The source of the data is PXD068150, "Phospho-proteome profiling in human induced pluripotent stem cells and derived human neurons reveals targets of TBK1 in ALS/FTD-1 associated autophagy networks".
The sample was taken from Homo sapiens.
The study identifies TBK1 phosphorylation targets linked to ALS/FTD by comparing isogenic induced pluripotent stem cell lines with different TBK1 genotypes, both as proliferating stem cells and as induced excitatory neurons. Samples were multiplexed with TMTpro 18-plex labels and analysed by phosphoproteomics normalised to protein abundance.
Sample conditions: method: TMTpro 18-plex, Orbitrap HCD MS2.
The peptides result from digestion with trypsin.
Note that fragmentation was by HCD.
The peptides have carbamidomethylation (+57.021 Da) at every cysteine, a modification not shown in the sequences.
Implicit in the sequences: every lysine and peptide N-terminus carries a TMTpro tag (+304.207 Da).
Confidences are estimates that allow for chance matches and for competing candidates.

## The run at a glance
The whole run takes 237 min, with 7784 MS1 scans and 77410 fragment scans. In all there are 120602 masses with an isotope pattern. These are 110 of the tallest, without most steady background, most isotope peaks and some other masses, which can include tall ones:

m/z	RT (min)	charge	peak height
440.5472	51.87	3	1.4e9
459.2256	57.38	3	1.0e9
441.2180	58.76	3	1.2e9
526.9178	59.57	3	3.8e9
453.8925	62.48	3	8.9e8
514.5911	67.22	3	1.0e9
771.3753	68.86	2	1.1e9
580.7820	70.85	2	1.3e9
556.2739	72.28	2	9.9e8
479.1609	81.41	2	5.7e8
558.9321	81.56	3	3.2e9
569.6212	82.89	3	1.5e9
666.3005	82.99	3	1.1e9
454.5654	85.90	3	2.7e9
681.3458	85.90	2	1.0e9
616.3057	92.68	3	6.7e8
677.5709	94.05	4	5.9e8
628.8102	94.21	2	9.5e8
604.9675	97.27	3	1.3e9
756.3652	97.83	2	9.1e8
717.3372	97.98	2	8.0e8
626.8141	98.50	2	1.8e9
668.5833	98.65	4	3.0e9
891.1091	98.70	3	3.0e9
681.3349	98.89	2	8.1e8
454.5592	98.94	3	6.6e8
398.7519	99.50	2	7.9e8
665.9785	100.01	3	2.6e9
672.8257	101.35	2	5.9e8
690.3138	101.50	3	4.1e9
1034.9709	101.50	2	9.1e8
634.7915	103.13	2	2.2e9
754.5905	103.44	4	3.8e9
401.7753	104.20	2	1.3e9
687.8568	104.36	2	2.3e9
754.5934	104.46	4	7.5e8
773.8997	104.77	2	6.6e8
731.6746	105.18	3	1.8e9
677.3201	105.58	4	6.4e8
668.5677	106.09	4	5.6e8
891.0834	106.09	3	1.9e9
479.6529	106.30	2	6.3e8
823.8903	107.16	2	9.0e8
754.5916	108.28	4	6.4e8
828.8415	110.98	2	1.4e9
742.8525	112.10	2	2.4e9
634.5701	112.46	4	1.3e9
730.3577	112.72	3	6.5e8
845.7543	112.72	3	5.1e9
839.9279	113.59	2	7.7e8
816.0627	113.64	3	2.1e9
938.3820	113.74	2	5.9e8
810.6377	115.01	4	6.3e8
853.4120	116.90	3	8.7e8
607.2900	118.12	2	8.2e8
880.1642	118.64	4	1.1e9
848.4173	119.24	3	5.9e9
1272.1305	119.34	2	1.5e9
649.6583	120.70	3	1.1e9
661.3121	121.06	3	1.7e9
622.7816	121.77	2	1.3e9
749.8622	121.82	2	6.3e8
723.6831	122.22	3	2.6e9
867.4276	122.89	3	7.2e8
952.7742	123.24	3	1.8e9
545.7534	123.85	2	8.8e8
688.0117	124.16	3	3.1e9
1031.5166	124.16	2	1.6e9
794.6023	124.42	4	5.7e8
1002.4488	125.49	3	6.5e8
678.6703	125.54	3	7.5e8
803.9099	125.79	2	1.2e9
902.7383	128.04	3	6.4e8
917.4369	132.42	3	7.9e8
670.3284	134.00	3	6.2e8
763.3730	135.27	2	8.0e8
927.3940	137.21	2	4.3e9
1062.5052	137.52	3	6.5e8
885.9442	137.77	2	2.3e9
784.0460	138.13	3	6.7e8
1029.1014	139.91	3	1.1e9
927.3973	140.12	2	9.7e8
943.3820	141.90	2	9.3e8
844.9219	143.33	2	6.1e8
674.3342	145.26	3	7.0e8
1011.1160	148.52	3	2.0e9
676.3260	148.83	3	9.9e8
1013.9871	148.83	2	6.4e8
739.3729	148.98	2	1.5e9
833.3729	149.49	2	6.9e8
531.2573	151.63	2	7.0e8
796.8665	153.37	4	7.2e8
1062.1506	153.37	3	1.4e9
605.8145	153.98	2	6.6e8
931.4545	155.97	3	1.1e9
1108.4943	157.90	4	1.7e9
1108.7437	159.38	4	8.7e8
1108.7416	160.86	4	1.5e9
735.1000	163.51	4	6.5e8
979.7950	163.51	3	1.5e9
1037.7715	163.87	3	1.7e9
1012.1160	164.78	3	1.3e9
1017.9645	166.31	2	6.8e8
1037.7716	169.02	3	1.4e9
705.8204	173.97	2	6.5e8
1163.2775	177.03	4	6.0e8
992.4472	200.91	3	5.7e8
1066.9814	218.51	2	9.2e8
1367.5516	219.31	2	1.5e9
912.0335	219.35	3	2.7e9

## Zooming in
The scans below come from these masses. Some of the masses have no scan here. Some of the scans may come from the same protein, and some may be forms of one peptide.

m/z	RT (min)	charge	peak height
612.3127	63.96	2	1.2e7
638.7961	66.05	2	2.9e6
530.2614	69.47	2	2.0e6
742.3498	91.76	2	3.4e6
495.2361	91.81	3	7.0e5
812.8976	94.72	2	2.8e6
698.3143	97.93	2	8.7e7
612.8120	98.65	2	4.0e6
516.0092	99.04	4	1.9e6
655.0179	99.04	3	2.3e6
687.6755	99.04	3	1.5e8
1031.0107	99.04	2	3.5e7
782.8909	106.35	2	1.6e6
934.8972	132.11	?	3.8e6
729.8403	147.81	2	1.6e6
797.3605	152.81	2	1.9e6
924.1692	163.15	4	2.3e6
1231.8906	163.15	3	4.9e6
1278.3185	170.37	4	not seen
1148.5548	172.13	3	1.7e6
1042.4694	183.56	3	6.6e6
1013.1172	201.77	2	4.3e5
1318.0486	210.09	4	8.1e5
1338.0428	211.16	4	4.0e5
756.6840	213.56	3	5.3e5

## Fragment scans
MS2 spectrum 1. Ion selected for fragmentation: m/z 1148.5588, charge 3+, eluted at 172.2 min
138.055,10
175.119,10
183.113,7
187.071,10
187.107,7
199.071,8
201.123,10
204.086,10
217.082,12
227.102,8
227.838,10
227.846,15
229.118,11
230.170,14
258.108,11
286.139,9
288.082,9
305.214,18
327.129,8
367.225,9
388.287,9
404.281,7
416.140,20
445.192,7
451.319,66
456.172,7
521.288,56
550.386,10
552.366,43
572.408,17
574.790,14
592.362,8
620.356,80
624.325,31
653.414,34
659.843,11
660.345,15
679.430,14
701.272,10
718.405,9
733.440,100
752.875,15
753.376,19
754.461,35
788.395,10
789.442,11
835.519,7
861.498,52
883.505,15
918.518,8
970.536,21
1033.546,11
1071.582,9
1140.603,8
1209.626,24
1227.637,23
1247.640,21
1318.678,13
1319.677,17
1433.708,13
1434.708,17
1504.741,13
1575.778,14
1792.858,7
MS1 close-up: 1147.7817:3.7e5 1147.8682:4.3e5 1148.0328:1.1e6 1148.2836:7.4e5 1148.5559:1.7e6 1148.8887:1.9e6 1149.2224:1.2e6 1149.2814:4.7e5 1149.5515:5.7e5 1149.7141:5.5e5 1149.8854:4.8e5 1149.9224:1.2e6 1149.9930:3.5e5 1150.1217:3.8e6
Sequence: TDVIQGDDVADAASEVEVSS(ph)TSETTTK 0.75; else TDVIQGDDVADAASEVEVS(ph)STSETTTK 0.15
The peaks do not settle the modification site.
Source protein: RANBP2-like and GRIP domain-containing protein 5/6 (RGPD5, Q99666) (or a close relative)
Peak annotations (best match): y1 +K (451.319), y2 +T (552.366), y3 +T (653.414), y4 +T (754.461), y5 +E (883.505), y6 +S (970.536), y7 +T (1071.582), b2 +TD (521.288), b3 +V (620.356), b4 +I (733.440), b5 +Q (861.498), b6 +G (918.518), b7 +D (1033.546), b9 +DV (1247.640), b10 +A (1318.678), b11 +D (1433.708), b12 +A (1504.741), b13 +A (1575.778), y8-H3PO4 (1140.603), y9-H3PO4 (1227.637), a3 (592.362), internal AD (187.071), internal VS (187.107), internal SE-H2O (199.071), internal EV-CO (201.123), internal SE (217.082), internal EV (229.118), internal ADA (258.108), internal DVA (286.139), internal GDD (288.082), internal QGDD (416.140), internal SEVE (445.192), whole tag (305.214), b10 isotope (1319.677), b11 isotope (1434.708)

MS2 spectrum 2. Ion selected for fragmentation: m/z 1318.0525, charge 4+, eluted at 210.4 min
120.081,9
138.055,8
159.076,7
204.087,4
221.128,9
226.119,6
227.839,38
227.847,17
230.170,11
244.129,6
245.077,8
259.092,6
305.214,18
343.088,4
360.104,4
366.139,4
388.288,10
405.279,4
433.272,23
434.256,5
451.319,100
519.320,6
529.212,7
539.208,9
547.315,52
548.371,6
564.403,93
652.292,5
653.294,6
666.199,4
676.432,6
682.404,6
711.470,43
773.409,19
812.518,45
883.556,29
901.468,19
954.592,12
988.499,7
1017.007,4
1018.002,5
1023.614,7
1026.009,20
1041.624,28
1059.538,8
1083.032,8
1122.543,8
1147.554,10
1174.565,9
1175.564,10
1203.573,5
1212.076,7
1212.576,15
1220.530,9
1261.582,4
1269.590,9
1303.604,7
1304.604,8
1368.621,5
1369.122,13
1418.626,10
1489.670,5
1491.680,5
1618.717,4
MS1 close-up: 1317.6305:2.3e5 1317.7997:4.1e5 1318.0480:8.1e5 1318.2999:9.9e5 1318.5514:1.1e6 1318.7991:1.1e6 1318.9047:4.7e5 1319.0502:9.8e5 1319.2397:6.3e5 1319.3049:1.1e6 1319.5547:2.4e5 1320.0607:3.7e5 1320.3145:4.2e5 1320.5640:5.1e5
Sequence: QNPEQSADEDAEKNEEDS(ph)EGS(ph)S(ph)DEDEDEDGVSAATFLK 0.80; else other 0.20
Source protein: Eukaryotic translation initiation factor 3 subunit C-like protein (EIF3CL, B5ME19) (or a close relative), if the peptide is right
Peak annotations: y1 +K (451.319), y2 +L (564.403), y3 +F (711.470), y4 +T (812.518), y5 +A (883.556), y6 +A (954.592), y7 +S (1041.624), b1 +Q (433.272), b2 +N (547.315), b4 +PE (773.409), b5 +Q (901.468), b6 +S (988.499), b7 +A (1059.538), b8 +D (1174.565), b9 +E (1303.604), b10 +D (1418.626), b11 +A (1489.670), b12 +E (1618.717), b13(2+) +K (1026.009), b14(2+) +N (1083.032), b15(2+) +E (1147.554), b16(2+) +E (1212.076), b17(2+) +D (1269.590), y7-H2O (1023.614), b13-H2O(2+) (1017.007), b19-H3PO4(2+) (1368.621), a1 (405.279), a2 (519.320), internal SA (159.076), internal GVS-H2O (226.119), internal GVS (244.129), internal DE (245.077), internal EE (259.092), internal DED (360.104), F immonium (120.081), whole tag (305.214), b8 isotope (1175.564), b16(2+) isotope (1212.576), b9 isotope (1304.604), b19-H3PO4(2+) isotope (1369.122)

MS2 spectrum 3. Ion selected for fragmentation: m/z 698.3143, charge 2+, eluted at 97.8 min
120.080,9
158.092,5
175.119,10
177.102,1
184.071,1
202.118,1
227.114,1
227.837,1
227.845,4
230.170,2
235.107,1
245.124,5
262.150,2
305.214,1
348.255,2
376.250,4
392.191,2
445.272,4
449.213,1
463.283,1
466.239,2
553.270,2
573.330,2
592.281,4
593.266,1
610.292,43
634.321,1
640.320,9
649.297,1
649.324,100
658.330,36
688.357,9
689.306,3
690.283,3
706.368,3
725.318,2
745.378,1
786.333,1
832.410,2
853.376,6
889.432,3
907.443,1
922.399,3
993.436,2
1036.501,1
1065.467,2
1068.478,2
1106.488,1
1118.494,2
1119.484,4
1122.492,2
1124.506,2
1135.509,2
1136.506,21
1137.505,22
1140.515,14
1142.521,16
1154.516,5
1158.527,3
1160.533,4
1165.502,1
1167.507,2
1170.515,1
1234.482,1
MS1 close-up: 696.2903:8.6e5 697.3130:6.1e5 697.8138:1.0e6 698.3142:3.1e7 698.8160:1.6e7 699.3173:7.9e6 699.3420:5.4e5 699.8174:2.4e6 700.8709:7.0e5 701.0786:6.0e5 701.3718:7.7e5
Sequence: AS(ph)QDGSGFSR 0.99
Source protein: Zinc finger protein 318 (ZNF318, Q5VUA4)
Peak annotations: y1 +R (175.119), y2 +S (262.150), y4 +GF (466.239), y5 +S (553.270), y6 +G (610.292), y7 +D (725.318), y8 +Q (853.376), b1 +A (376.250), b4 +S(ph)QD (786.333), y1-NH3 (158.092), y2-NH3 (245.124), y3-NH3 (392.191), y4-NH3 (449.213), y6-H2O (592.281), y6-NH3 (593.266), y9-H3PO4 (922.399), b2-H3PO4 (445.272), b3-H3PO4 (573.330), b4-H3PO4 (688.357), b5-H3PO4 (745.378), b6-H3PO4 (832.410), b7-H3PO4 (889.432), b8-H3PO4 (1036.501), a1 (348.255), precursor-H3PO4(2+) (649.324), precursor-H2O(2+) (689.306), internal FS (235.107), F immonium (120.080), whole tag (305.214)

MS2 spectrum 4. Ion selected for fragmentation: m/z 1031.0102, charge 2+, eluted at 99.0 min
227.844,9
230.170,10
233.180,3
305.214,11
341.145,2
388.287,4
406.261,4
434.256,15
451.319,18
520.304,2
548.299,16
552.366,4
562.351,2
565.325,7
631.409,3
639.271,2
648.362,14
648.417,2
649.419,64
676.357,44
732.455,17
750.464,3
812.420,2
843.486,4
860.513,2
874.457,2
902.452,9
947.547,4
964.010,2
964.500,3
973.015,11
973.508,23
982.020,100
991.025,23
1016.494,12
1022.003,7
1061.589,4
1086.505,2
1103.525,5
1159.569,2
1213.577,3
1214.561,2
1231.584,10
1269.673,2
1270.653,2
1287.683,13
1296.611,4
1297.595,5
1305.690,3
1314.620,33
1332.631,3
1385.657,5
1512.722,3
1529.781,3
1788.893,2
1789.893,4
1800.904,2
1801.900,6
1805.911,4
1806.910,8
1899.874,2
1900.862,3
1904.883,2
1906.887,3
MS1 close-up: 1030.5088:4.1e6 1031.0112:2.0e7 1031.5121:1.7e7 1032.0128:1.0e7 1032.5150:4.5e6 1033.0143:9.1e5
Sequence: ENQPENSQT(ph)PTK 0.99
Source protein: Cell division cycle protein 20 homolog (CDC20, Q12834)
Peak annotations: y1 +K (451.319), y2 +T (552.366), y3 +P (649.419), y7 (1159.569), y9 +PE (1385.657), b1 +E (434.256), b2 +N (548.299), b3 +Q (676.357), b5 +PE (902.452), b6 +N (1016.494), b7 +S (1103.525), b8 +Q (1231.584), y3-H2O (631.409), y4-H3PO4 (732.455), y4-H2O (812.420), y5-H3PO4 (860.513), y6-H3PO4 (947.547), y7-H3PO4 (1061.589), y9-H3PO4 (1287.683), y11-H3PO4 (1529.781), b7-NH3 (1086.505), b8-H2O (1213.577), b8-NH3 (1214.561), b9-H3PO4 (1314.620), b11-H3PO4 (1512.722), a1 (406.261), a2 (520.304), a3 (648.362), a5 (874.457), precursor-H3PO4(2+) (982.020), precursor-H2O(2+) (1022.003), internal PEN (341.145), whole tag (305.214)

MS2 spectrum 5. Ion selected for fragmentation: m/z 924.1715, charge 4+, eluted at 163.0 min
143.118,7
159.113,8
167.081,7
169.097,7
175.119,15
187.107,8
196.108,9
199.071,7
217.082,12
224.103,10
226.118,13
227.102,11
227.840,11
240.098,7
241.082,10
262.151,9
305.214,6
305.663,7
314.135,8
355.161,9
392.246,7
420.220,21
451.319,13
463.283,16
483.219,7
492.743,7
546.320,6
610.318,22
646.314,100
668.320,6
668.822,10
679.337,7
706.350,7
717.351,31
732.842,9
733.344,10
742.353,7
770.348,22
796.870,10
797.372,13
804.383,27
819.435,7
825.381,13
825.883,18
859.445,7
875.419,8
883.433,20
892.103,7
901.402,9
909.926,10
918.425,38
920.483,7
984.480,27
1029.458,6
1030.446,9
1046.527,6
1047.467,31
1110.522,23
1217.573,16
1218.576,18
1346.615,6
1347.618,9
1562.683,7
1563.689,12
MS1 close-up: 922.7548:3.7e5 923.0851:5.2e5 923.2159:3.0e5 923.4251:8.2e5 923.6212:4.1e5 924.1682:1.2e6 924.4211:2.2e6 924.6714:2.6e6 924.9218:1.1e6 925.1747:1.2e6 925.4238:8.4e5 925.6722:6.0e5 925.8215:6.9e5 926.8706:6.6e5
Sequence: SAM(ox)CLTGS(ph)PQEQGVSVVSEEGLENSAPESASR 0.99
Source protein: Zinc finger protein 318 (ZNF318, Q5VUA4)
Peak annotations: y1 +R (175.119), y2 +S (262.151), y4 +SA (420.220), y6 +PE (646.314), y7 +A (717.351), y8 +S (804.383), y9 +N (918.425), y10 +E (1047.467), y12 +GL (1217.573), y13 +E (1346.615), b1 +S (392.246), b2 +A (463.283), b3 +M(ox) (610.318), b4 +C (770.348), b5 +L (883.433), b6 +T (984.480), y9-NH3 (901.402), y10-H2O (1029.458), y10-NH3 (1030.446), b3-CH4SO (546.320), b4-CH4SO (706.350), b5-CH4SO (819.435), b6-CH4SO (920.483), b8-H3PO4 (1110.522), a4 (742.353), internal VS-CO (159.113), internal AP (169.097), internal VS (187.107), internal SE-H2O (199.071), internal SE (217.082), internal PQ (226.118), internal PE (227.102), internal PES (314.135), internal PQE (355.161), internal PQEQ (483.219), whole tag (305.214), y12 isotope (1218.576), y13 isotope (1347.618)

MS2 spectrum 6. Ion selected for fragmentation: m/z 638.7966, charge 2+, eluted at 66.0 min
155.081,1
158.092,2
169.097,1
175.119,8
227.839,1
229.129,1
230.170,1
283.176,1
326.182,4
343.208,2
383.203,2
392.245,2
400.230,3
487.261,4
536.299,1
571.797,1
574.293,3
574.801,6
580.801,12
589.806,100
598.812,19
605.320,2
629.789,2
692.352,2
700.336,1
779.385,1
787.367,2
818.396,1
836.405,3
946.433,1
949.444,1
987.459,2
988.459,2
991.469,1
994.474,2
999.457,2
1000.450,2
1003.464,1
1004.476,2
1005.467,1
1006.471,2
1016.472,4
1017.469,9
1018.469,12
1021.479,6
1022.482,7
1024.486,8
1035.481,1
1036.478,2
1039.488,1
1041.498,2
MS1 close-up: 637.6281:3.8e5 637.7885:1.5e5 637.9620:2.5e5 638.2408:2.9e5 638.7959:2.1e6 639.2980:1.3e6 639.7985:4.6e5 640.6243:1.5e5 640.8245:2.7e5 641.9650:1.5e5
Sequence: SSGS(ph)SSGPAR 0.95
Source protein: Zinc finger protein 318 (ZNF318, Q5VUA4)
Peak annotations: y1 +R (175.119), y3 +PA (343.208), y4 +G (400.230), y5 +S (487.261), y6 +S (574.293), b1 +S (392.245), b3 +SG (536.299), y1-NH3 (158.092), y2-NH3 (229.129), y3-NH3 (326.182), y4-NH3 (383.203), y8-H3PO4 (700.336), y9-H3PO4 (787.367), b4-H3PO4 (605.320), b5-H3PO4 (692.352), b6-H3PO4 (779.385), b7-H3PO4 (836.405), precursor-H3PO4(2+) (589.806), precursor-H2O(2+) (629.789), internal GP (155.081), internal PA (169.097)

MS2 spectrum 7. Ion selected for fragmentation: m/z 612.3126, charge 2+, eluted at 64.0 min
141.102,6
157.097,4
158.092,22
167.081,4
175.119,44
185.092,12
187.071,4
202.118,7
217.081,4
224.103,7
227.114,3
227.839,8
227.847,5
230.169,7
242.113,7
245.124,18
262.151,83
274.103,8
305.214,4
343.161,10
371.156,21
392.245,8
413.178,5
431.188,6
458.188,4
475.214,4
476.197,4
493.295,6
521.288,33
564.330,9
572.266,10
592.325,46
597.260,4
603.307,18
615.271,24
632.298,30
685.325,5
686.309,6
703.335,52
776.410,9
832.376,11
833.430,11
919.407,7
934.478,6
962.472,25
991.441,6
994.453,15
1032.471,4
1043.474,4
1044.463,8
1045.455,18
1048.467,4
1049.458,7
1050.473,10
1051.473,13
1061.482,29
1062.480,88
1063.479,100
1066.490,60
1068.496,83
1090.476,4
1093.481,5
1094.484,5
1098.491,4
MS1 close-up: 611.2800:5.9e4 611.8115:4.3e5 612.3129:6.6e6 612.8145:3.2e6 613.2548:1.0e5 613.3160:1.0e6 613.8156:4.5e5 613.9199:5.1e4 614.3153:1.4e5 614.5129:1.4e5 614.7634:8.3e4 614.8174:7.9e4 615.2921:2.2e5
Sequence: SEAPSGESR 0.99
Source protein: Eukaryotic translation initiation factor 3 subunit C-like protein (EIF3CL, B5ME19) (or a close relative)
Peak annotations: y1 +R (175.119), y2 +S (262.151), y6 (632.298), y7 +A (703.335), y8 +E (832.376), b1 +S (392.245), b2 +E (521.288), b3 +A (592.325), b5 +PS (776.410), b6 +G (833.430), b7 +E (962.472), y1-NH3 (158.092), y2-NH3 (245.124), y4-NH3 (431.188), y6-NH3 (615.271), y7-H2O (685.325), y7-NH3 (686.309), a2 (493.295), a3 (564.330), a7 (934.478), precursor-H2O(2+) (603.307), internal PS-CO (157.097), internal PS-H2O (167.081), internal PS (185.092), internal GE (187.071), internal ES (217.081), internal PSG-H2O (224.103), internal PSG (242.113), internal SGE (274.103), internal PSGE (371.156), internal PSGES (458.188), whole tag (305.214)

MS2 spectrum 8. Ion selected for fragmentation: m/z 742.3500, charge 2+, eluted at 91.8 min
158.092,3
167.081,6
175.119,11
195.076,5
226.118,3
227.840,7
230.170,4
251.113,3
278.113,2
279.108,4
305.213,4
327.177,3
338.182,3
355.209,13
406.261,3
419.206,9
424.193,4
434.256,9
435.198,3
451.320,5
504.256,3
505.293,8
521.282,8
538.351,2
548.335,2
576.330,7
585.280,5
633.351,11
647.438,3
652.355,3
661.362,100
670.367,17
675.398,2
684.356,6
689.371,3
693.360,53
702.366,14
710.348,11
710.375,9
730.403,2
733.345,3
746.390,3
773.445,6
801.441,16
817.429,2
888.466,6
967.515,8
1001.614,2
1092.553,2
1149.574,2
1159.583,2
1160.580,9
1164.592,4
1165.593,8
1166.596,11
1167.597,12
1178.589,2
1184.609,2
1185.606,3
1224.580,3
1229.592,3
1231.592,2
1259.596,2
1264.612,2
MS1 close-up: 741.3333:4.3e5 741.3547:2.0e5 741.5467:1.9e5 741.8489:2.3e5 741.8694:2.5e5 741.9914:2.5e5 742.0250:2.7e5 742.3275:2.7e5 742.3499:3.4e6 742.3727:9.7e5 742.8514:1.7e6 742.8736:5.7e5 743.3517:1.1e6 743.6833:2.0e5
Sequence: EAAGPAPS(ph)PM(ox)R 0.99
Source protein: Cell division cycle protein 20 homolog (CDC20, Q12834)
Peak annotations: y1 +R (175.119), y3 +PM(ox) (419.206), b1 +E (434.256), b2 +A (505.293), b3 +A (576.330), b4 +G (633.351), b5 +P (730.403), b6 +A (801.441), y1-NH3 (158.092), y3-CH4SO (355.209), y5-H3PO4 (585.280), b8-H3PO4 (967.515), a1 (406.261), a3 (548.335), a6 (773.445), precursor-H3PO4(2+) (693.360), precursor-CH4SO(2+) (710.348), precursor-H2O(2+) (733.345), internal AGP (226.118), whole tag (305.213)

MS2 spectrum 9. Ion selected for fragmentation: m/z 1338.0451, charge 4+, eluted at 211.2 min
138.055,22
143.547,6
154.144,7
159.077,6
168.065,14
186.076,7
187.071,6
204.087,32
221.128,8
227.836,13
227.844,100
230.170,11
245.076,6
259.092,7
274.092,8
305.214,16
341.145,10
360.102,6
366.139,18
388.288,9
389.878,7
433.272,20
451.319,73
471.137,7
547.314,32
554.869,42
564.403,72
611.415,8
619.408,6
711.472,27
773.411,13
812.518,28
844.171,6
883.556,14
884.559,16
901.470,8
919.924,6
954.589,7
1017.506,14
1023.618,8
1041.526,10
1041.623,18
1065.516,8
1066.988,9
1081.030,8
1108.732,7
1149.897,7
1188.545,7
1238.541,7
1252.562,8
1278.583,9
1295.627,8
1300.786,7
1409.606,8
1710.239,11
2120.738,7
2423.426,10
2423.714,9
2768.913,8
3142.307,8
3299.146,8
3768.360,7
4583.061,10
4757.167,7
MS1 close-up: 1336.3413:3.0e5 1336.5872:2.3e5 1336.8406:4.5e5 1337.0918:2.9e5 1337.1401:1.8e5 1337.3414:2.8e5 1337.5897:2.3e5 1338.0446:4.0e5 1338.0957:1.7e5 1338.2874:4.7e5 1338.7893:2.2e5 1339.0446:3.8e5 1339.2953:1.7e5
Sequence: QNPEQS(ph)ADEDAEKNEEDS(ph)EGS(ph)S(ph)DEDEDEDGVSAATFLK 0.70; else other 0.30
Source protein: Eukaryotic translation initiation factor 3 subunit C-like protein (EIF3CL, B5ME19) (or a close relative), if the peptide is right
Peak annotations: y1 +K (451.319), y2 +L (564.403), y3 +F (711.472), y4 +T (812.518), y5 +A (883.556), y6 +A (954.589), y7 +S (1041.623), b1 +Q (433.272), b2 +N (547.314), b4 +PE (773.411), b5 +Q (901.470), y7-H2O (1023.618), b7-H3PO4 (1041.526), internal NPE (341.145), internal DED (360.102), whole tag (305.214)

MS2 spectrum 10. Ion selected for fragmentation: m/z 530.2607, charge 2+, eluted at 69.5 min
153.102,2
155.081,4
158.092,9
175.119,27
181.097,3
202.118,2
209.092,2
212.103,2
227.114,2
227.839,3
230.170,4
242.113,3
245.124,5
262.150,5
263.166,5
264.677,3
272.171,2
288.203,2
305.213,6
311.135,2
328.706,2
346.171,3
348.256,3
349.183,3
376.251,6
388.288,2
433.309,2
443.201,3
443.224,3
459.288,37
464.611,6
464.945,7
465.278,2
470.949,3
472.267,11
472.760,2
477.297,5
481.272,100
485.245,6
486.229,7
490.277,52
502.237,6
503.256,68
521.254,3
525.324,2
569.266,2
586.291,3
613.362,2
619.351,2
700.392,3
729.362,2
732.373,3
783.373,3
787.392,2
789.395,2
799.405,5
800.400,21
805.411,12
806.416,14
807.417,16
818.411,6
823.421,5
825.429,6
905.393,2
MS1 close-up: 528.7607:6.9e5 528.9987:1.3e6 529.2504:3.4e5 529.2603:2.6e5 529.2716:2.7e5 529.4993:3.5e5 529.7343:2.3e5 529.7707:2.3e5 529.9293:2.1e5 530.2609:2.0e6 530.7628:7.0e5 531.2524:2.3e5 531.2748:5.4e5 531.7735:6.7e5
Sequence: AT(ph)PGSSR 0.85; else other 0.15
Source protein: Cell division cycle protein 20 homolog (CDC20, Q12834)
Peak annotations: y1 +R (175.119), y2 +S (262.150), y3 +S (349.183), y5 +PG (503.256), b1 +A (376.251), y1-NH3 (158.092), y2-NH3 (245.124), y5-H2O (485.245), y5-NH3 (486.229), y6-H3PO4 (586.291), b2-H3PO4 (459.288), b4-H3PO4 (613.362), b5-H3PO4 (700.392), a1 (348.256), precursor-H3PO4(2+) (481.272), precursor-H2O(2+) (521.254), internal PG (155.081), internal PGS (242.113), whole tag (305.213)

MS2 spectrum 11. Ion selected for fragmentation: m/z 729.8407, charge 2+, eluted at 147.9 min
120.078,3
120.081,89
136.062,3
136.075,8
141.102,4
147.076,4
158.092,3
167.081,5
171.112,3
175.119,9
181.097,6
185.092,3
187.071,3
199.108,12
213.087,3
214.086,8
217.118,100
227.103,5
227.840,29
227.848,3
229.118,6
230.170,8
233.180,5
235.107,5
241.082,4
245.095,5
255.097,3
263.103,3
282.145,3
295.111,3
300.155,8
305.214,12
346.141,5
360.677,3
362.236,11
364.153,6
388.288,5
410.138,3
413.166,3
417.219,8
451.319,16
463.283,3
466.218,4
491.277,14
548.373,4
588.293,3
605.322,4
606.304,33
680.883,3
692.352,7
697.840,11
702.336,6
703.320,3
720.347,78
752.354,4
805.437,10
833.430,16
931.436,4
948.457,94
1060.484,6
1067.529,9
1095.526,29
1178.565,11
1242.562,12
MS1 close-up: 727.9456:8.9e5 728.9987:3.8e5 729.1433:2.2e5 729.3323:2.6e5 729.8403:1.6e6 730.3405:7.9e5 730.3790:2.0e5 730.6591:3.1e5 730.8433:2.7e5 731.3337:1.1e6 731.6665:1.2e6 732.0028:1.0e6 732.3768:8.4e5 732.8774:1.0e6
Sequence: GEDNIDFM(ox)PT 0.99
Source protein: DNA replication licensing factor MCM5 (MCM5, P33992)
Peak annotations: y2 +PT (217.118), y3 +M(ox) (364.153), b1 +G (362.236), b2 +E (491.277), b3 +D (606.304), b4 +N (720.347), b5 +I (833.430), b6 +D (948.457), b7 +F (1095.526), b8 +M(ox) (1242.562), y2-H2O (199.108), y3-CH4SO (300.155), y3-H2O (346.141), b3-H2O (588.293), b4-H2O (702.336), b4-NH3 (703.320), b6-NH3 (931.436), b8-CH4SO (1178.565), a2 (463.283), a4 (692.352), a5 (805.437), a7 (1067.529), precursor-CH4SO(2+) (697.840), internal ID (229.118), internal DF-CO (235.107), internal M(ox)P (245.095), internal DF (263.103), internal FM(ox) (295.111), internal DFM(ox) (410.138), F immonium (120.081), whole tag (305.214)

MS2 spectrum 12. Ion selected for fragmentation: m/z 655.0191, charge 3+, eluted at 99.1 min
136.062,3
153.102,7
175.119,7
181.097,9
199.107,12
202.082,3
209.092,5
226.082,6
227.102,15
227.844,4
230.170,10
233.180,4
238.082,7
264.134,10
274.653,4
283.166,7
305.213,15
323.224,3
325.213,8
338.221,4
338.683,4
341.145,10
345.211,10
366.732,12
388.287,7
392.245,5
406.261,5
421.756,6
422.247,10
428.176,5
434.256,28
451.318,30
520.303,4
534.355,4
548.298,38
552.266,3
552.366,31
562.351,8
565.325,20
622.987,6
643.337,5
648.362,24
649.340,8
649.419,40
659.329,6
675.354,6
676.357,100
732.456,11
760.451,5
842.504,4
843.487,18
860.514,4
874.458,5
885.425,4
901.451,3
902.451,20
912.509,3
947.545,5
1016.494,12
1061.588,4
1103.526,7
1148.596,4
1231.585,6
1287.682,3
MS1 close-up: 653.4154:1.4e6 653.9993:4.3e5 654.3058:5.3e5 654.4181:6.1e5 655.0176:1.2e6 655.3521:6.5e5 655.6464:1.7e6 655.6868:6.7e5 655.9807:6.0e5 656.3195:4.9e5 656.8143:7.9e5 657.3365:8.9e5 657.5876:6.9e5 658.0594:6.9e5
Relative to scan 4, the neutral mass is about 97.97 Da lighter. The peaks in common include that scan's b3, b5, b6, b7, b8, y1, y2 and y3. Shifted by that mass: that scan's y7 to 1061.588, y9 to 1287.682.
Sequence: ENQPENSQT(-h2o)PTK 0.90
Source protein: Cell division cycle protein 20 homolog (CDC20, Q12834)
Peak annotations: y1 +K (451.318), y2 +T (552.366), y3 +P (649.419), y3(2+) (325.213), y4 +T(-h2o) (732.456), y4(2+) (366.732), y5 +Q (860.514), y6 +S (947.545), y7 +N (1061.588), y9 +PE (1287.682), b1 +E (434.256), b2 +N (548.298), b3 +Q (676.357), b5 +PE (902.451), b6 +N (1016.494), b7 +S (1103.526), b8 +Q (1231.585), y2-H2O (534.355), y5-H2O (842.504), y5-NH3 (843.487), y5-H2O(2+) (421.756), y5-NH3(2+) (422.247), b3-NH3 (659.329), b5-NH3 (885.425), a1 (406.261), a2 (520.303), a3 (648.362), a5 (874.458), precursor-NH3(3+) (649.340), internal T(-h2o)P-CO (153.102), internal T(-h2o)P (181.097), internal PT (199.107), internal NS (202.082), internal PE-H2O (209.092), internal PE (227.102), internal PEN (341.145), internal PENS (428.176), whole tag (305.213)

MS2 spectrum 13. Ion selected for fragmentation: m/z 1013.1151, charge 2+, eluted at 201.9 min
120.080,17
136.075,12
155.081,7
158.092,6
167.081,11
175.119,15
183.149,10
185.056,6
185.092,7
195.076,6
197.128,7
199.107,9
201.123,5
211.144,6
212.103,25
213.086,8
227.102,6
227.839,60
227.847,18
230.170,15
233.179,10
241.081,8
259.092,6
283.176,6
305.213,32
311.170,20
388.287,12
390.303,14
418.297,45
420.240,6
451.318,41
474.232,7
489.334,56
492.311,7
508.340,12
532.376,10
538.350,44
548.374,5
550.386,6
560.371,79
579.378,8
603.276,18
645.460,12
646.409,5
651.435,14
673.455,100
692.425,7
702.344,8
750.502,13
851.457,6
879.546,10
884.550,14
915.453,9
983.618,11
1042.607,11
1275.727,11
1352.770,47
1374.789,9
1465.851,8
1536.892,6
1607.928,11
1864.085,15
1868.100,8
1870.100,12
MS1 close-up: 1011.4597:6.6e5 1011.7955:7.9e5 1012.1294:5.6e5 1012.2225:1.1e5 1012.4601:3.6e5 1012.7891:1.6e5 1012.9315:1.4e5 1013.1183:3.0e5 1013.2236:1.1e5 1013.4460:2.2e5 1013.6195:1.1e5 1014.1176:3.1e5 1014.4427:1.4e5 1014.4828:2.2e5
Sequence: LAALPNVYEVISK 0.99
Source protein: DNA replication licensing factor MCM5 (MCM5, P33992)
Peak annotations: y1 +K (451.318), y2 +S (538.350), y3 +I (651.435), y4 +V (750.502), y5 +E (879.546), y6 +Y (1042.607), y9 +PNV (1352.770), y10 +L (1465.851), y11 +A (1536.892), y12 +A (1607.928), b1 +L (418.297), b2 +A (489.334), b3 +A (560.371), b4 +L (673.455), b6 +PN (884.550), b7 +V (983.618), b9 +YE (1275.727), b10 +V (1374.789), a1 (390.303), a3 (532.376), a4 (645.460), internal LP-CO (183.149), internal IS (201.123), internal LP (211.144), internal PN (212.103), internal PNV (311.170), internal PNVY (474.232), internal PNVYE (603.276), internal PNVYEV (702.344), Y immonium (136.075), whole tag (305.213)

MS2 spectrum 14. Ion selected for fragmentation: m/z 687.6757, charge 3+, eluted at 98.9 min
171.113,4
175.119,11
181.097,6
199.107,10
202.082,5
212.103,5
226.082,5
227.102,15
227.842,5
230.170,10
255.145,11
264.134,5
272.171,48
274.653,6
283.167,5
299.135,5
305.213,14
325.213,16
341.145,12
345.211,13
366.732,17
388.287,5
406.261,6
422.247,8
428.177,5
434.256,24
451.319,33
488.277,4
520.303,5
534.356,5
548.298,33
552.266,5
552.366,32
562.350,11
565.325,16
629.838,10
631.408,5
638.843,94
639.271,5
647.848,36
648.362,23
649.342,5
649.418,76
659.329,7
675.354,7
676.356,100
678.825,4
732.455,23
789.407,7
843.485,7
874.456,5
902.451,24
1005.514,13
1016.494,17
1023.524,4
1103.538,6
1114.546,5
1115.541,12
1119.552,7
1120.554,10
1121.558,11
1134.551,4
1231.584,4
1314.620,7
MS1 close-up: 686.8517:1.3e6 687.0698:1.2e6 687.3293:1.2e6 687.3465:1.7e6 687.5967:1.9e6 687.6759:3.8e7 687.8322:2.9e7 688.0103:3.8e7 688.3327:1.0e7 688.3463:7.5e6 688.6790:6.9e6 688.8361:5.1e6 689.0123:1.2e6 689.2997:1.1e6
Same neutral mass as scan 4, at another charge and at about the same time. Recurring here: scan 4's b2, b3, b5, b6, b8, y1, y2 and y3.
Sequence: ENQPENSQT(ph)PTK 0.99
Source protein: Cell division cycle protein 20 homolog (CDC20, Q12834)
Peak annotations: y1 +K (451.319), y2 +T (552.366), y3 +P (649.418), y3(2+) (325.213), b1 +E (434.256), b2 +N (548.298), b3 +Q (676.356), b5 +PE (902.451), b6 +N (1016.494), b8 +SQ (1231.584), y2-H2O (534.356), y3-H2O (631.408), y4-H3PO4 (732.455), y4-H3PO4(2+) (366.732), b3-NH3 (659.329), b9-H3PO4 (1314.620), a1 (406.261), a2 (520.303), a3 (648.362), a5 (874.456), internal PT-CO (171.113), internal PT-H2O (181.097), internal PT (199.107), internal NS (202.082), internal PE (227.102), internal PEN (341.145), internal PENS (428.177), whole tag (305.213)

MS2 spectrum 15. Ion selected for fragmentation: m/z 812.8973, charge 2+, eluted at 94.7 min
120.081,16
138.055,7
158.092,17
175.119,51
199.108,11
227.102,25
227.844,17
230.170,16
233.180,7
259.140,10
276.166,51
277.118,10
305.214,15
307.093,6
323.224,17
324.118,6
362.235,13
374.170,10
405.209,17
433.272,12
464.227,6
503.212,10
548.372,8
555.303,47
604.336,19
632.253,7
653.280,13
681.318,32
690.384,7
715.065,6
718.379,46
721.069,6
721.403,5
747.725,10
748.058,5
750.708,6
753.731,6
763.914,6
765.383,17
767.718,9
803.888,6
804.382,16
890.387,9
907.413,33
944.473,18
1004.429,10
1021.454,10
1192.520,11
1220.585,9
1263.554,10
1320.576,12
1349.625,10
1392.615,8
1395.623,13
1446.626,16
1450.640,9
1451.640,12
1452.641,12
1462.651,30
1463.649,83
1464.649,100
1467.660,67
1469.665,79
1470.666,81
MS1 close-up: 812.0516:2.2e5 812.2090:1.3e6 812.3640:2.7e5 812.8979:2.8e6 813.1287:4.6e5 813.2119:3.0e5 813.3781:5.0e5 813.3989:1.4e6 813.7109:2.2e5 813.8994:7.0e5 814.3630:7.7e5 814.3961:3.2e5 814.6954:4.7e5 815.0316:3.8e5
Sequence: GAGNNPEFEETR 0.99
Source protein: LIM domain-containing protein 1 (LIMD1, Q9UGP4)
Peak annotations: y1 +R (175.119), y2 +T (276.166), y3 +E (405.209), y5 +FE (681.318), y7 +PE (907.413), y8 +N (1021.454), y10 +GN (1192.520), y11 +A (1263.554), b1 +G (362.235), b2 +A (433.272), b4 +GN (604.336), b5 +N (718.379), b7 +PE (944.473), b9 +FE (1220.585), b10 +E (1349.625), y1-NH3 (158.092), y2-NH3 (259.140), y7-NH3 (890.387), y8-NH3 (1004.429), a5 (690.384), precursor-H2O(2+) (803.888), precursor-NH3(2+) (804.382), internal PEF (374.170), internal PEFE (503.212), internal PEFEE (632.253), F immonium (120.081), whole tag (305.214)

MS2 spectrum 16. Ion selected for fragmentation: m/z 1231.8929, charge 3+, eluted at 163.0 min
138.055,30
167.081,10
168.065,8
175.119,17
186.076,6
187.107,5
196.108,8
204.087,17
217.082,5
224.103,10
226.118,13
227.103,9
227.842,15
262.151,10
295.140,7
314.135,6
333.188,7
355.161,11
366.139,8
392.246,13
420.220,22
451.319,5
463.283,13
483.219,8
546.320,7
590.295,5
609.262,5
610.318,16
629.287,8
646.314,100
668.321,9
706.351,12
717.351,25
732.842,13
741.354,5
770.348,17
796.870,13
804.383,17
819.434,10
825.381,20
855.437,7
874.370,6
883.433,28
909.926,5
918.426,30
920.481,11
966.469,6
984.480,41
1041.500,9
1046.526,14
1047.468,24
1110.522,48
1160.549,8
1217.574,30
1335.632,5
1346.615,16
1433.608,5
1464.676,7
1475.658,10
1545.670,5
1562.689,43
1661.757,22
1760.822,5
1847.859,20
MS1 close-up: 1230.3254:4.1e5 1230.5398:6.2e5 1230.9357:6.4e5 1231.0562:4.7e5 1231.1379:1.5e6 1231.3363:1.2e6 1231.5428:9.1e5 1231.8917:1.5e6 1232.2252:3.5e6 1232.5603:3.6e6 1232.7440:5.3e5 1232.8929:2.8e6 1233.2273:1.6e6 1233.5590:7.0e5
The same neutral mass as scan 5, in a different charge state and at about the same time. Shared peaks include that scan's y4, y6, y7, y8, y9, y10, y12 and y13.
Sequence: SAM(ox)CLTGS(ph)PQEQGVSVVSEEGLENSAPESASR 0.99
Source protein: Zinc finger protein 318 (ZNF318, Q5VUA4)
Peak annotations: y1 +R (175.119), y2 +S (262.151), y3 +A (333.188), y4 +S (420.220), y6 +PE (646.314), y7 +A (717.351), y8 +S (804.383), y9 +N (918.426), y10 +E (1047.468), y11 +L (1160.549), y12 +G (1217.574), y13 +E (1346.615), y14 +E (1475.658), y15 +S (1562.689), y16 +V (1661.757), y17 +V (1760.822), y18 +S (1847.859), b1 +S (392.246), b2 +A (463.283), b3 +M(ox) (610.318), b4 +C (770.348), b5 +L (883.433), b6 +T (984.480), b7 +G (1041.500), b10 +S(ph)PQ (1433.608), y6-NH3 (629.287), y15-NH3 (1545.670), b3-CH4SO (546.320), b4-CH4SO (706.351), b5-CH4SO (819.434), b6-CH4SO (920.481), b6-H2O (966.469), b8-H3PO4 (1110.522), b10-H3PO4 (1335.632), b11-H3PO4 (1464.676), a5 (855.437), internal VS (187.107), internal SE (217.082), internal PQ (226.118), internal PE (227.103), internal PES (314.135), internal PQE (355.161), internal PQEQ (483.219)

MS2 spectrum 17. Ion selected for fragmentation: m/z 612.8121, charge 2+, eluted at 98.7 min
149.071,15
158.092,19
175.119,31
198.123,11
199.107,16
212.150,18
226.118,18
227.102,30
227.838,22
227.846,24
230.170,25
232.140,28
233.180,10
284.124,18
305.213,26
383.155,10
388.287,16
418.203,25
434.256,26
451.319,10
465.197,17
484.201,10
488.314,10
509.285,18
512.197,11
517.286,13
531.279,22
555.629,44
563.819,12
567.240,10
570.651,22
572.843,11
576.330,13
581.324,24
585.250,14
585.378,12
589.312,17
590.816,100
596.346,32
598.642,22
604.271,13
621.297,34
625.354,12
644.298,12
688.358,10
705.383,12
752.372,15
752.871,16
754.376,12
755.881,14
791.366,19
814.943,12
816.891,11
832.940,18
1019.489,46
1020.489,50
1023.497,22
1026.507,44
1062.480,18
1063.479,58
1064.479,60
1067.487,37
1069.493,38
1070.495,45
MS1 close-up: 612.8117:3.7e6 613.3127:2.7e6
Sequence: EFPEGEGR 0.90
Source protein: Interferon-induced, double-stranded RNA-activated protein kinase (EIF2AK2, P19525)
Peak annotations: y1 +R (175.119), y2 +G (232.140), y4 +GE (418.203), y6 +PE (644.298), y7 +F (791.366), b1 +E (434.256), b2 +F (581.324), y1-NH3 (158.092), whole tag (305.213)

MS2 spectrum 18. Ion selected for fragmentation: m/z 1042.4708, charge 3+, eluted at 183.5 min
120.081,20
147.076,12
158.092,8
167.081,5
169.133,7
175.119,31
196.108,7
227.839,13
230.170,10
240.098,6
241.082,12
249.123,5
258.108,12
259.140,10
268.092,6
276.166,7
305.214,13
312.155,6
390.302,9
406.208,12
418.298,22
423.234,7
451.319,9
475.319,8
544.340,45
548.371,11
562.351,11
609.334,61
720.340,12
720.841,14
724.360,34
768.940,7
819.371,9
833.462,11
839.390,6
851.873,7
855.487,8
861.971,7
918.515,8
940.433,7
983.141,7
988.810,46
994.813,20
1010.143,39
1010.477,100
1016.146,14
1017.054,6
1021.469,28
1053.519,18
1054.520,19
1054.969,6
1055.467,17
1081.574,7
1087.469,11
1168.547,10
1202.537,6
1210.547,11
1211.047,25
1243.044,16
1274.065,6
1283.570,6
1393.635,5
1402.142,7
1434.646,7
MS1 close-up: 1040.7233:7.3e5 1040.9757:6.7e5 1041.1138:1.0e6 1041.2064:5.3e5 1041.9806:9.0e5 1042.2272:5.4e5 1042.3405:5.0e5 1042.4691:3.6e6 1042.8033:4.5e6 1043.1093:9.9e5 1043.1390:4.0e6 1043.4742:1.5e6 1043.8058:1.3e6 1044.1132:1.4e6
Sequence: LGS(ph)PVDNLEDM(ox)DRDDLTDDSVFTR 0.99
Source protein: Zinc finger protein 318 (ZNF318, Q5VUA4)
Peak annotations: y1 +R (175.119), y2 +T (276.166), y3 +F (423.234), y5 +SV (609.334), y6 +D (724.360), y7 +D (839.390), y8 +T (940.433), y9 +L (1053.519), y10 +D (1168.547), y11 +D (1283.570), y12(2+) +R (720.340), b1 +L (418.298), b2 +G (475.319), y1-NH3 (158.092), y2-NH3 (259.140), y3-NH3 (406.208), b3-H3PO4 (544.340), b6-H3PO4 (855.487), a1 (390.302), internal PVD (312.155), F immonium (120.081), whole tag (305.214), y12(2+) isotope (720.841), y9 isotope (1054.520)

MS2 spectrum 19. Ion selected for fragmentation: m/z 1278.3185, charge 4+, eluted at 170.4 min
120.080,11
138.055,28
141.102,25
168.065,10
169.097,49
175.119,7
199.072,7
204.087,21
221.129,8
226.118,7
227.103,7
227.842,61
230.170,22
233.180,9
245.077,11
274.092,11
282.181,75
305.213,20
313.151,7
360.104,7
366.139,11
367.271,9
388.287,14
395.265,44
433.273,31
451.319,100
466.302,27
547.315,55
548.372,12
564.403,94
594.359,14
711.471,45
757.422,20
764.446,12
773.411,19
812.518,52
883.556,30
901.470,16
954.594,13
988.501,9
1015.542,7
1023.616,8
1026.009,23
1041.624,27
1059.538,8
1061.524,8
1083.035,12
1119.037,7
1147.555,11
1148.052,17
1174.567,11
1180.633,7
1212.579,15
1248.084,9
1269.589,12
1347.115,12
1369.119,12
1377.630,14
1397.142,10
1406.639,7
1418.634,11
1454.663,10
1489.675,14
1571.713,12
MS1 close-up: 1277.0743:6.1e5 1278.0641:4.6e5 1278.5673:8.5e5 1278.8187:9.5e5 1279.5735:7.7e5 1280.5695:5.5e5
Sequence: QNPEQSADEDAEKNEEDSEGSS(ph)DEDEDEDGVSAATFLK picked at isotope +1 0.45; else QNPEQSADEDAEKNEEDSEGS(ph)SDEDEDEDGVSAATFLK picked at isotope +1 0.35; else QNPEQSADEDAEKNEEDS(ph)EGSSDEDEDEDGVSAATFLK picked at isotope +1 0.10
The peaks do not settle the modification site.
Source protein: Eukaryotic translation initiation factor 3 subunit C-like protein (EIF3CL, B5ME19) (or a close relative)
Peak annotations (best match): y1 +K (451.319), y2 +L (564.403), y3 +F (711.471), y4 +T (812.518), y5 +A (883.556), y6 +A (954.594), y7 +S (1041.624), b1 +Q (433.273), b2 +N (547.315), b4 +PE (773.411), b5 +Q (901.470), b6 +S (988.501), b7 +A (1059.538), b8 +D (1174.567), b10 +ED (1418.634), b11 +A (1489.675), b13(2+) +EK (1026.009), b14(2+) +N (1083.035), b15(2+) +E (1147.555), b17(2+) +ED (1269.589), b19(2+) +SE (1377.630), y7-H2O (1023.616), b19-NH3(2+) (1369.119), b20-H2O(2+) (1397.142), internal PE (227.103), internal DE (245.077), internal DED (360.104), F immonium (120.080), whole tag (305.213), b15(2+) isotope (1148.052)

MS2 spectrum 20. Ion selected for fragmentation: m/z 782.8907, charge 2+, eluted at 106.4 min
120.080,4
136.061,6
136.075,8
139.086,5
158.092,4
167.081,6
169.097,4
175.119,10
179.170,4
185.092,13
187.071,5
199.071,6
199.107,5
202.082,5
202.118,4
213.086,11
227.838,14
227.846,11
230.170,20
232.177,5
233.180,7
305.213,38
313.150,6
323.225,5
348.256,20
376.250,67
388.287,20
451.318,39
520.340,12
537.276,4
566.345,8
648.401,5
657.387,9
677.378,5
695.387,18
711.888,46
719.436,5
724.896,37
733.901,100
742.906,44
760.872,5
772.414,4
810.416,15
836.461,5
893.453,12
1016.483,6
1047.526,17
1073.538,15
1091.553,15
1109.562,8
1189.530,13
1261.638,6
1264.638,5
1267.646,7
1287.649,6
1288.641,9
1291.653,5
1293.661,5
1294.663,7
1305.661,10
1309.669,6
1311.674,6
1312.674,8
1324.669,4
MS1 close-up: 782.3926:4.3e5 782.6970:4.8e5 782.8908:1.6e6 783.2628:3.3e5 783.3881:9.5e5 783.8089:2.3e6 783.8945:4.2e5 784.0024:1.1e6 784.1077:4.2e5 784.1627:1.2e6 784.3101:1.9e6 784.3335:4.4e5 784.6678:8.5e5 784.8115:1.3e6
Sequence: APTT(ph)DEDK 0.95; else APT(ph)TDEDK 0.05
The peaks do not settle the modification site.
Source protein: Eukaryotic translation initiation factor 3 subunit C-like protein (EIF3CL, B5ME19) (or a close relative)
Peak annotations (best match): y1 +K (451.318), y2 +D (566.345), y3 +E (695.387), y4 +D (810.416), y7 +PTT(ph) (1189.530), b1 +A (376.250), y3-H2O (677.378), y5-H3PO4 (893.453), y7-H3PO4 (1091.553), b4-H3PO4 (657.387), b5-H3PO4 (772.414), b7-H3PO4 (1016.483), a1 (348.256), precursor-H3PO4(2+) (733.901), whole tag (305.213)

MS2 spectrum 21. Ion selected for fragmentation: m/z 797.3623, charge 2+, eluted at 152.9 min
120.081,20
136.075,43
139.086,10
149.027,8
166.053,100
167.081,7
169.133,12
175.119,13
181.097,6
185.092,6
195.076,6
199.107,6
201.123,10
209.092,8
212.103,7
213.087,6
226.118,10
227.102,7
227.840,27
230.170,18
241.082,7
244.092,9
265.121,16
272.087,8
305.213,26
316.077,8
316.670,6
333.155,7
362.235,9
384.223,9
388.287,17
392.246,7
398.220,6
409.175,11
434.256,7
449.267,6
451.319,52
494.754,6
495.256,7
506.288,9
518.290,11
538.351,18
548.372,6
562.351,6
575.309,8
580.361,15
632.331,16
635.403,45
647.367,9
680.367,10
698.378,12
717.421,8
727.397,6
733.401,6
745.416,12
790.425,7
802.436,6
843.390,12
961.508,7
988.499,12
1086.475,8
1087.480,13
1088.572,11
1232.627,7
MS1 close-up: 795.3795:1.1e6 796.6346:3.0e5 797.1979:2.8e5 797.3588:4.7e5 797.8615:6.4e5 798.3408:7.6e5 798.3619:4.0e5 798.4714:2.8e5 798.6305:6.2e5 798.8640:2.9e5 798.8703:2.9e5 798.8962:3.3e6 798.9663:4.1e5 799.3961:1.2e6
Sequence: SNS(ph)GLGGEVSGVM(ox) 0.99
Source protein: LIM domain-containing protein 1 (LIMD1, Q9UGP4)
Peak annotations: y1 +M(ox) (166.053), y2 +V (265.121), y4 +SG (409.175), b1 +S (392.246), b2 +N (506.288), b5 +S(ph)GL (843.390), b8 +GGE (1086.475), y2-CH4SO (201.123), b3-H3PO4 (575.309), b4-H3PO4 (632.331), b5-H3PO4 (745.416), b6-H3PO4 (802.436), b8-H3PO4 (988.499), internal GGE (244.092), whole tag (305.213)

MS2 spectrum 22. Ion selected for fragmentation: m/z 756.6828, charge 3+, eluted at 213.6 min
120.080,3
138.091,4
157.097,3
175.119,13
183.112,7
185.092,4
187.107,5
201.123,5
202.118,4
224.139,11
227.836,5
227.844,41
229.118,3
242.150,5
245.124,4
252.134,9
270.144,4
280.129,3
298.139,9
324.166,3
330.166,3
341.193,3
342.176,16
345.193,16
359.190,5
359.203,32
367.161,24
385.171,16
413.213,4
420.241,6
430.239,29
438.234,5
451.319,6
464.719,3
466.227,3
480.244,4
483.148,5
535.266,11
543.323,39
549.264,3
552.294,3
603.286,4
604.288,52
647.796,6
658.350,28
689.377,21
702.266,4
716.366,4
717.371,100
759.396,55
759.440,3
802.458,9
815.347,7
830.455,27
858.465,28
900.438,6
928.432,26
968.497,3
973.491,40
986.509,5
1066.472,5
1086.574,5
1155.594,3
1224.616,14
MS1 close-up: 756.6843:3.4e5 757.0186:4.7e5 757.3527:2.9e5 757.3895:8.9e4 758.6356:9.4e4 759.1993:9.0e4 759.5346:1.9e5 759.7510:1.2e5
Sequence: DDS(ph)IISS(ph)LDVTDIAPSR 0.70; else DDS(ph)IIS(ph)SLDVTDIAPSR 0.25
The peaks do not settle the modification site.
Source protein: DNA repair protein XRCC4 (XRCC4, Q13426)
Peak annotations (best match): y1 +R (175.119), y3 +PS (359.203), y4 +A (430.239), y5 +I (543.323), y6 +D (658.350), y7 +T (759.396), y8 +V (858.465), y9 +D (973.491), y10 +L (1086.574), b1 +D (420.241), b2 +D (535.266), b3 +S(ph) (702.266), b4 +I (815.347), b5 +I (928.432), y2-NH3 (245.124), y3-H2O (341.193), y3-NH3 (342.176), y4-NH3 (413.213), y11-H3PO4 (1155.594), b3-H3PO4 (604.288), b4-H3PO4 (717.371), b5-H3PO4 (830.455), a5 (900.438), internal PS-CO (157.097), internal IS-H2O (183.112), internal PS (185.092), internal IS (201.123), internal LD (229.118), internal TDI (330.166), internal SS(ph)LD (483.148)

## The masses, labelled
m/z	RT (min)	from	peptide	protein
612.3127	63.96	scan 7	SEAPSGESR	EIF3CL (or a close relative)
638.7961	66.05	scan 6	SSGS(ph)SSGPAR	ZNF318
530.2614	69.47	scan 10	AT(ph)PGSSR	CDC20
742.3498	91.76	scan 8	EAAGPAPS(ph)PM(ox)R	CDC20
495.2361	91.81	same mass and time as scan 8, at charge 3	EAAGPAPS(ph)PM(ox)R	CDC20
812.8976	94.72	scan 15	GAGNNPEFEETR	LIMD1
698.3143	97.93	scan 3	AS(ph)QDGSGFSR	ZNF318
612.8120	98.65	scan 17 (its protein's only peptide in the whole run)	EFPEGEGR	EIF2AK2 (rests on one peptide)
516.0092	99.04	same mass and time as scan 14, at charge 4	ENQPENSQT(ph)PTK	CDC20
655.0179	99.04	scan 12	ENQPENSQT(-h2o)PTK	CDC20
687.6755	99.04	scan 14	ENQPENSQT(ph)PTK	CDC20
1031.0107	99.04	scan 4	ENQPENSQT(ph)PTK	CDC20
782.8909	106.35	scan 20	APTT(ph)DEDK (site uncertain)	EIF3CL (or a close relative)
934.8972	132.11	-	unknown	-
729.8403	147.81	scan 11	GEDNIDFM(ox)PT	MCM5
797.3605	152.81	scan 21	SNS(ph)GLGGEVSGVM(ox)	LIMD1
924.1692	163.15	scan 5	SAM(ox)CLTGS(ph)PQEQGVSVVSEEGLENSAPESASR	ZNF318
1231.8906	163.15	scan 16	SAM(ox)CLTGS(ph)PQEQGVSVVSEEGLENSAPESASR	ZNF318
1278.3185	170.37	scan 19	QNPEQSADEDAEKNEEDSEGSS(ph)DEDEDEDGVSAATFLK picked at isotope +1 (site uncertain)	EIF3CL (or a close relative)
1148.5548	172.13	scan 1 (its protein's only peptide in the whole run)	TDVIQGDDVADAASEVEVSS(ph)TSETTTK (site uncertain)	RGPD5 (or a close relative) (rests on one peptide)
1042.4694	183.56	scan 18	LGS(ph)PVDNLEDM(ox)DRDDLTDDSVFTR	ZNF318
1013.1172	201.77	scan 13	LAALPNVYEVISK	MCM5
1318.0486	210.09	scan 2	QNPEQSADEDAEKNEEDS(ph)EGS(ph)S(ph)DEDEDEDGVSAATFLK (uncertain)	EIF3CL (or a close relative), if the peptide is right
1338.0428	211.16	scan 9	QNPEQS(ph)ADEDAEKNEEDS(ph)EGS(ph)S(ph)DEDEDEDGVSAATFLK (uncertain)	EIF3CL (or a close relative), if the peptide is right
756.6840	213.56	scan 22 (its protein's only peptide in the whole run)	DDS(ph)IISS(ph)LDVTDIAPSR (site uncertain)	XRCC4 (rests on one peptide)

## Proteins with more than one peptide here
- Scans 3, 5, 6, 16 and 18: 4 peptides of Zinc finger protein 318 (ZNF318, Q5VUA4). These scans cover residues 28-37, 171-194, 500-509 and 1900-1931 of its 2279 residues.
- Scans 4, 8, 10, 12 and 14: 3 peptides of Cell division cycle protein 20 homolog (CDC20, Q12834). These scans cover residues 34-44, 98-109 and 156-162 of its 499 residues.
- Scans 7, 19 and 20: 3 peptides of Eukaryotic translation initiation factor 3 subunit C-like protein (EIF3CL, B5ME19). These scans cover residues 161-198, 201-209 and 260-267 of its 914 residues. Each could also come from a close relative. Scans 2 and 9 may belong here too.
- Scans 11 and 13: 2 peptides of DNA replication licensing factor MCM5 (MCM5, P33992). These scans cover residues 325-337 and 500-509 of its 734 residues.
- Scans 15 and 21: 2 peptides of LIM domain-containing protein 1 (LIMD1, Q9UGP4). These scans cover residues 34-45 and 314-326 of its 676 residues.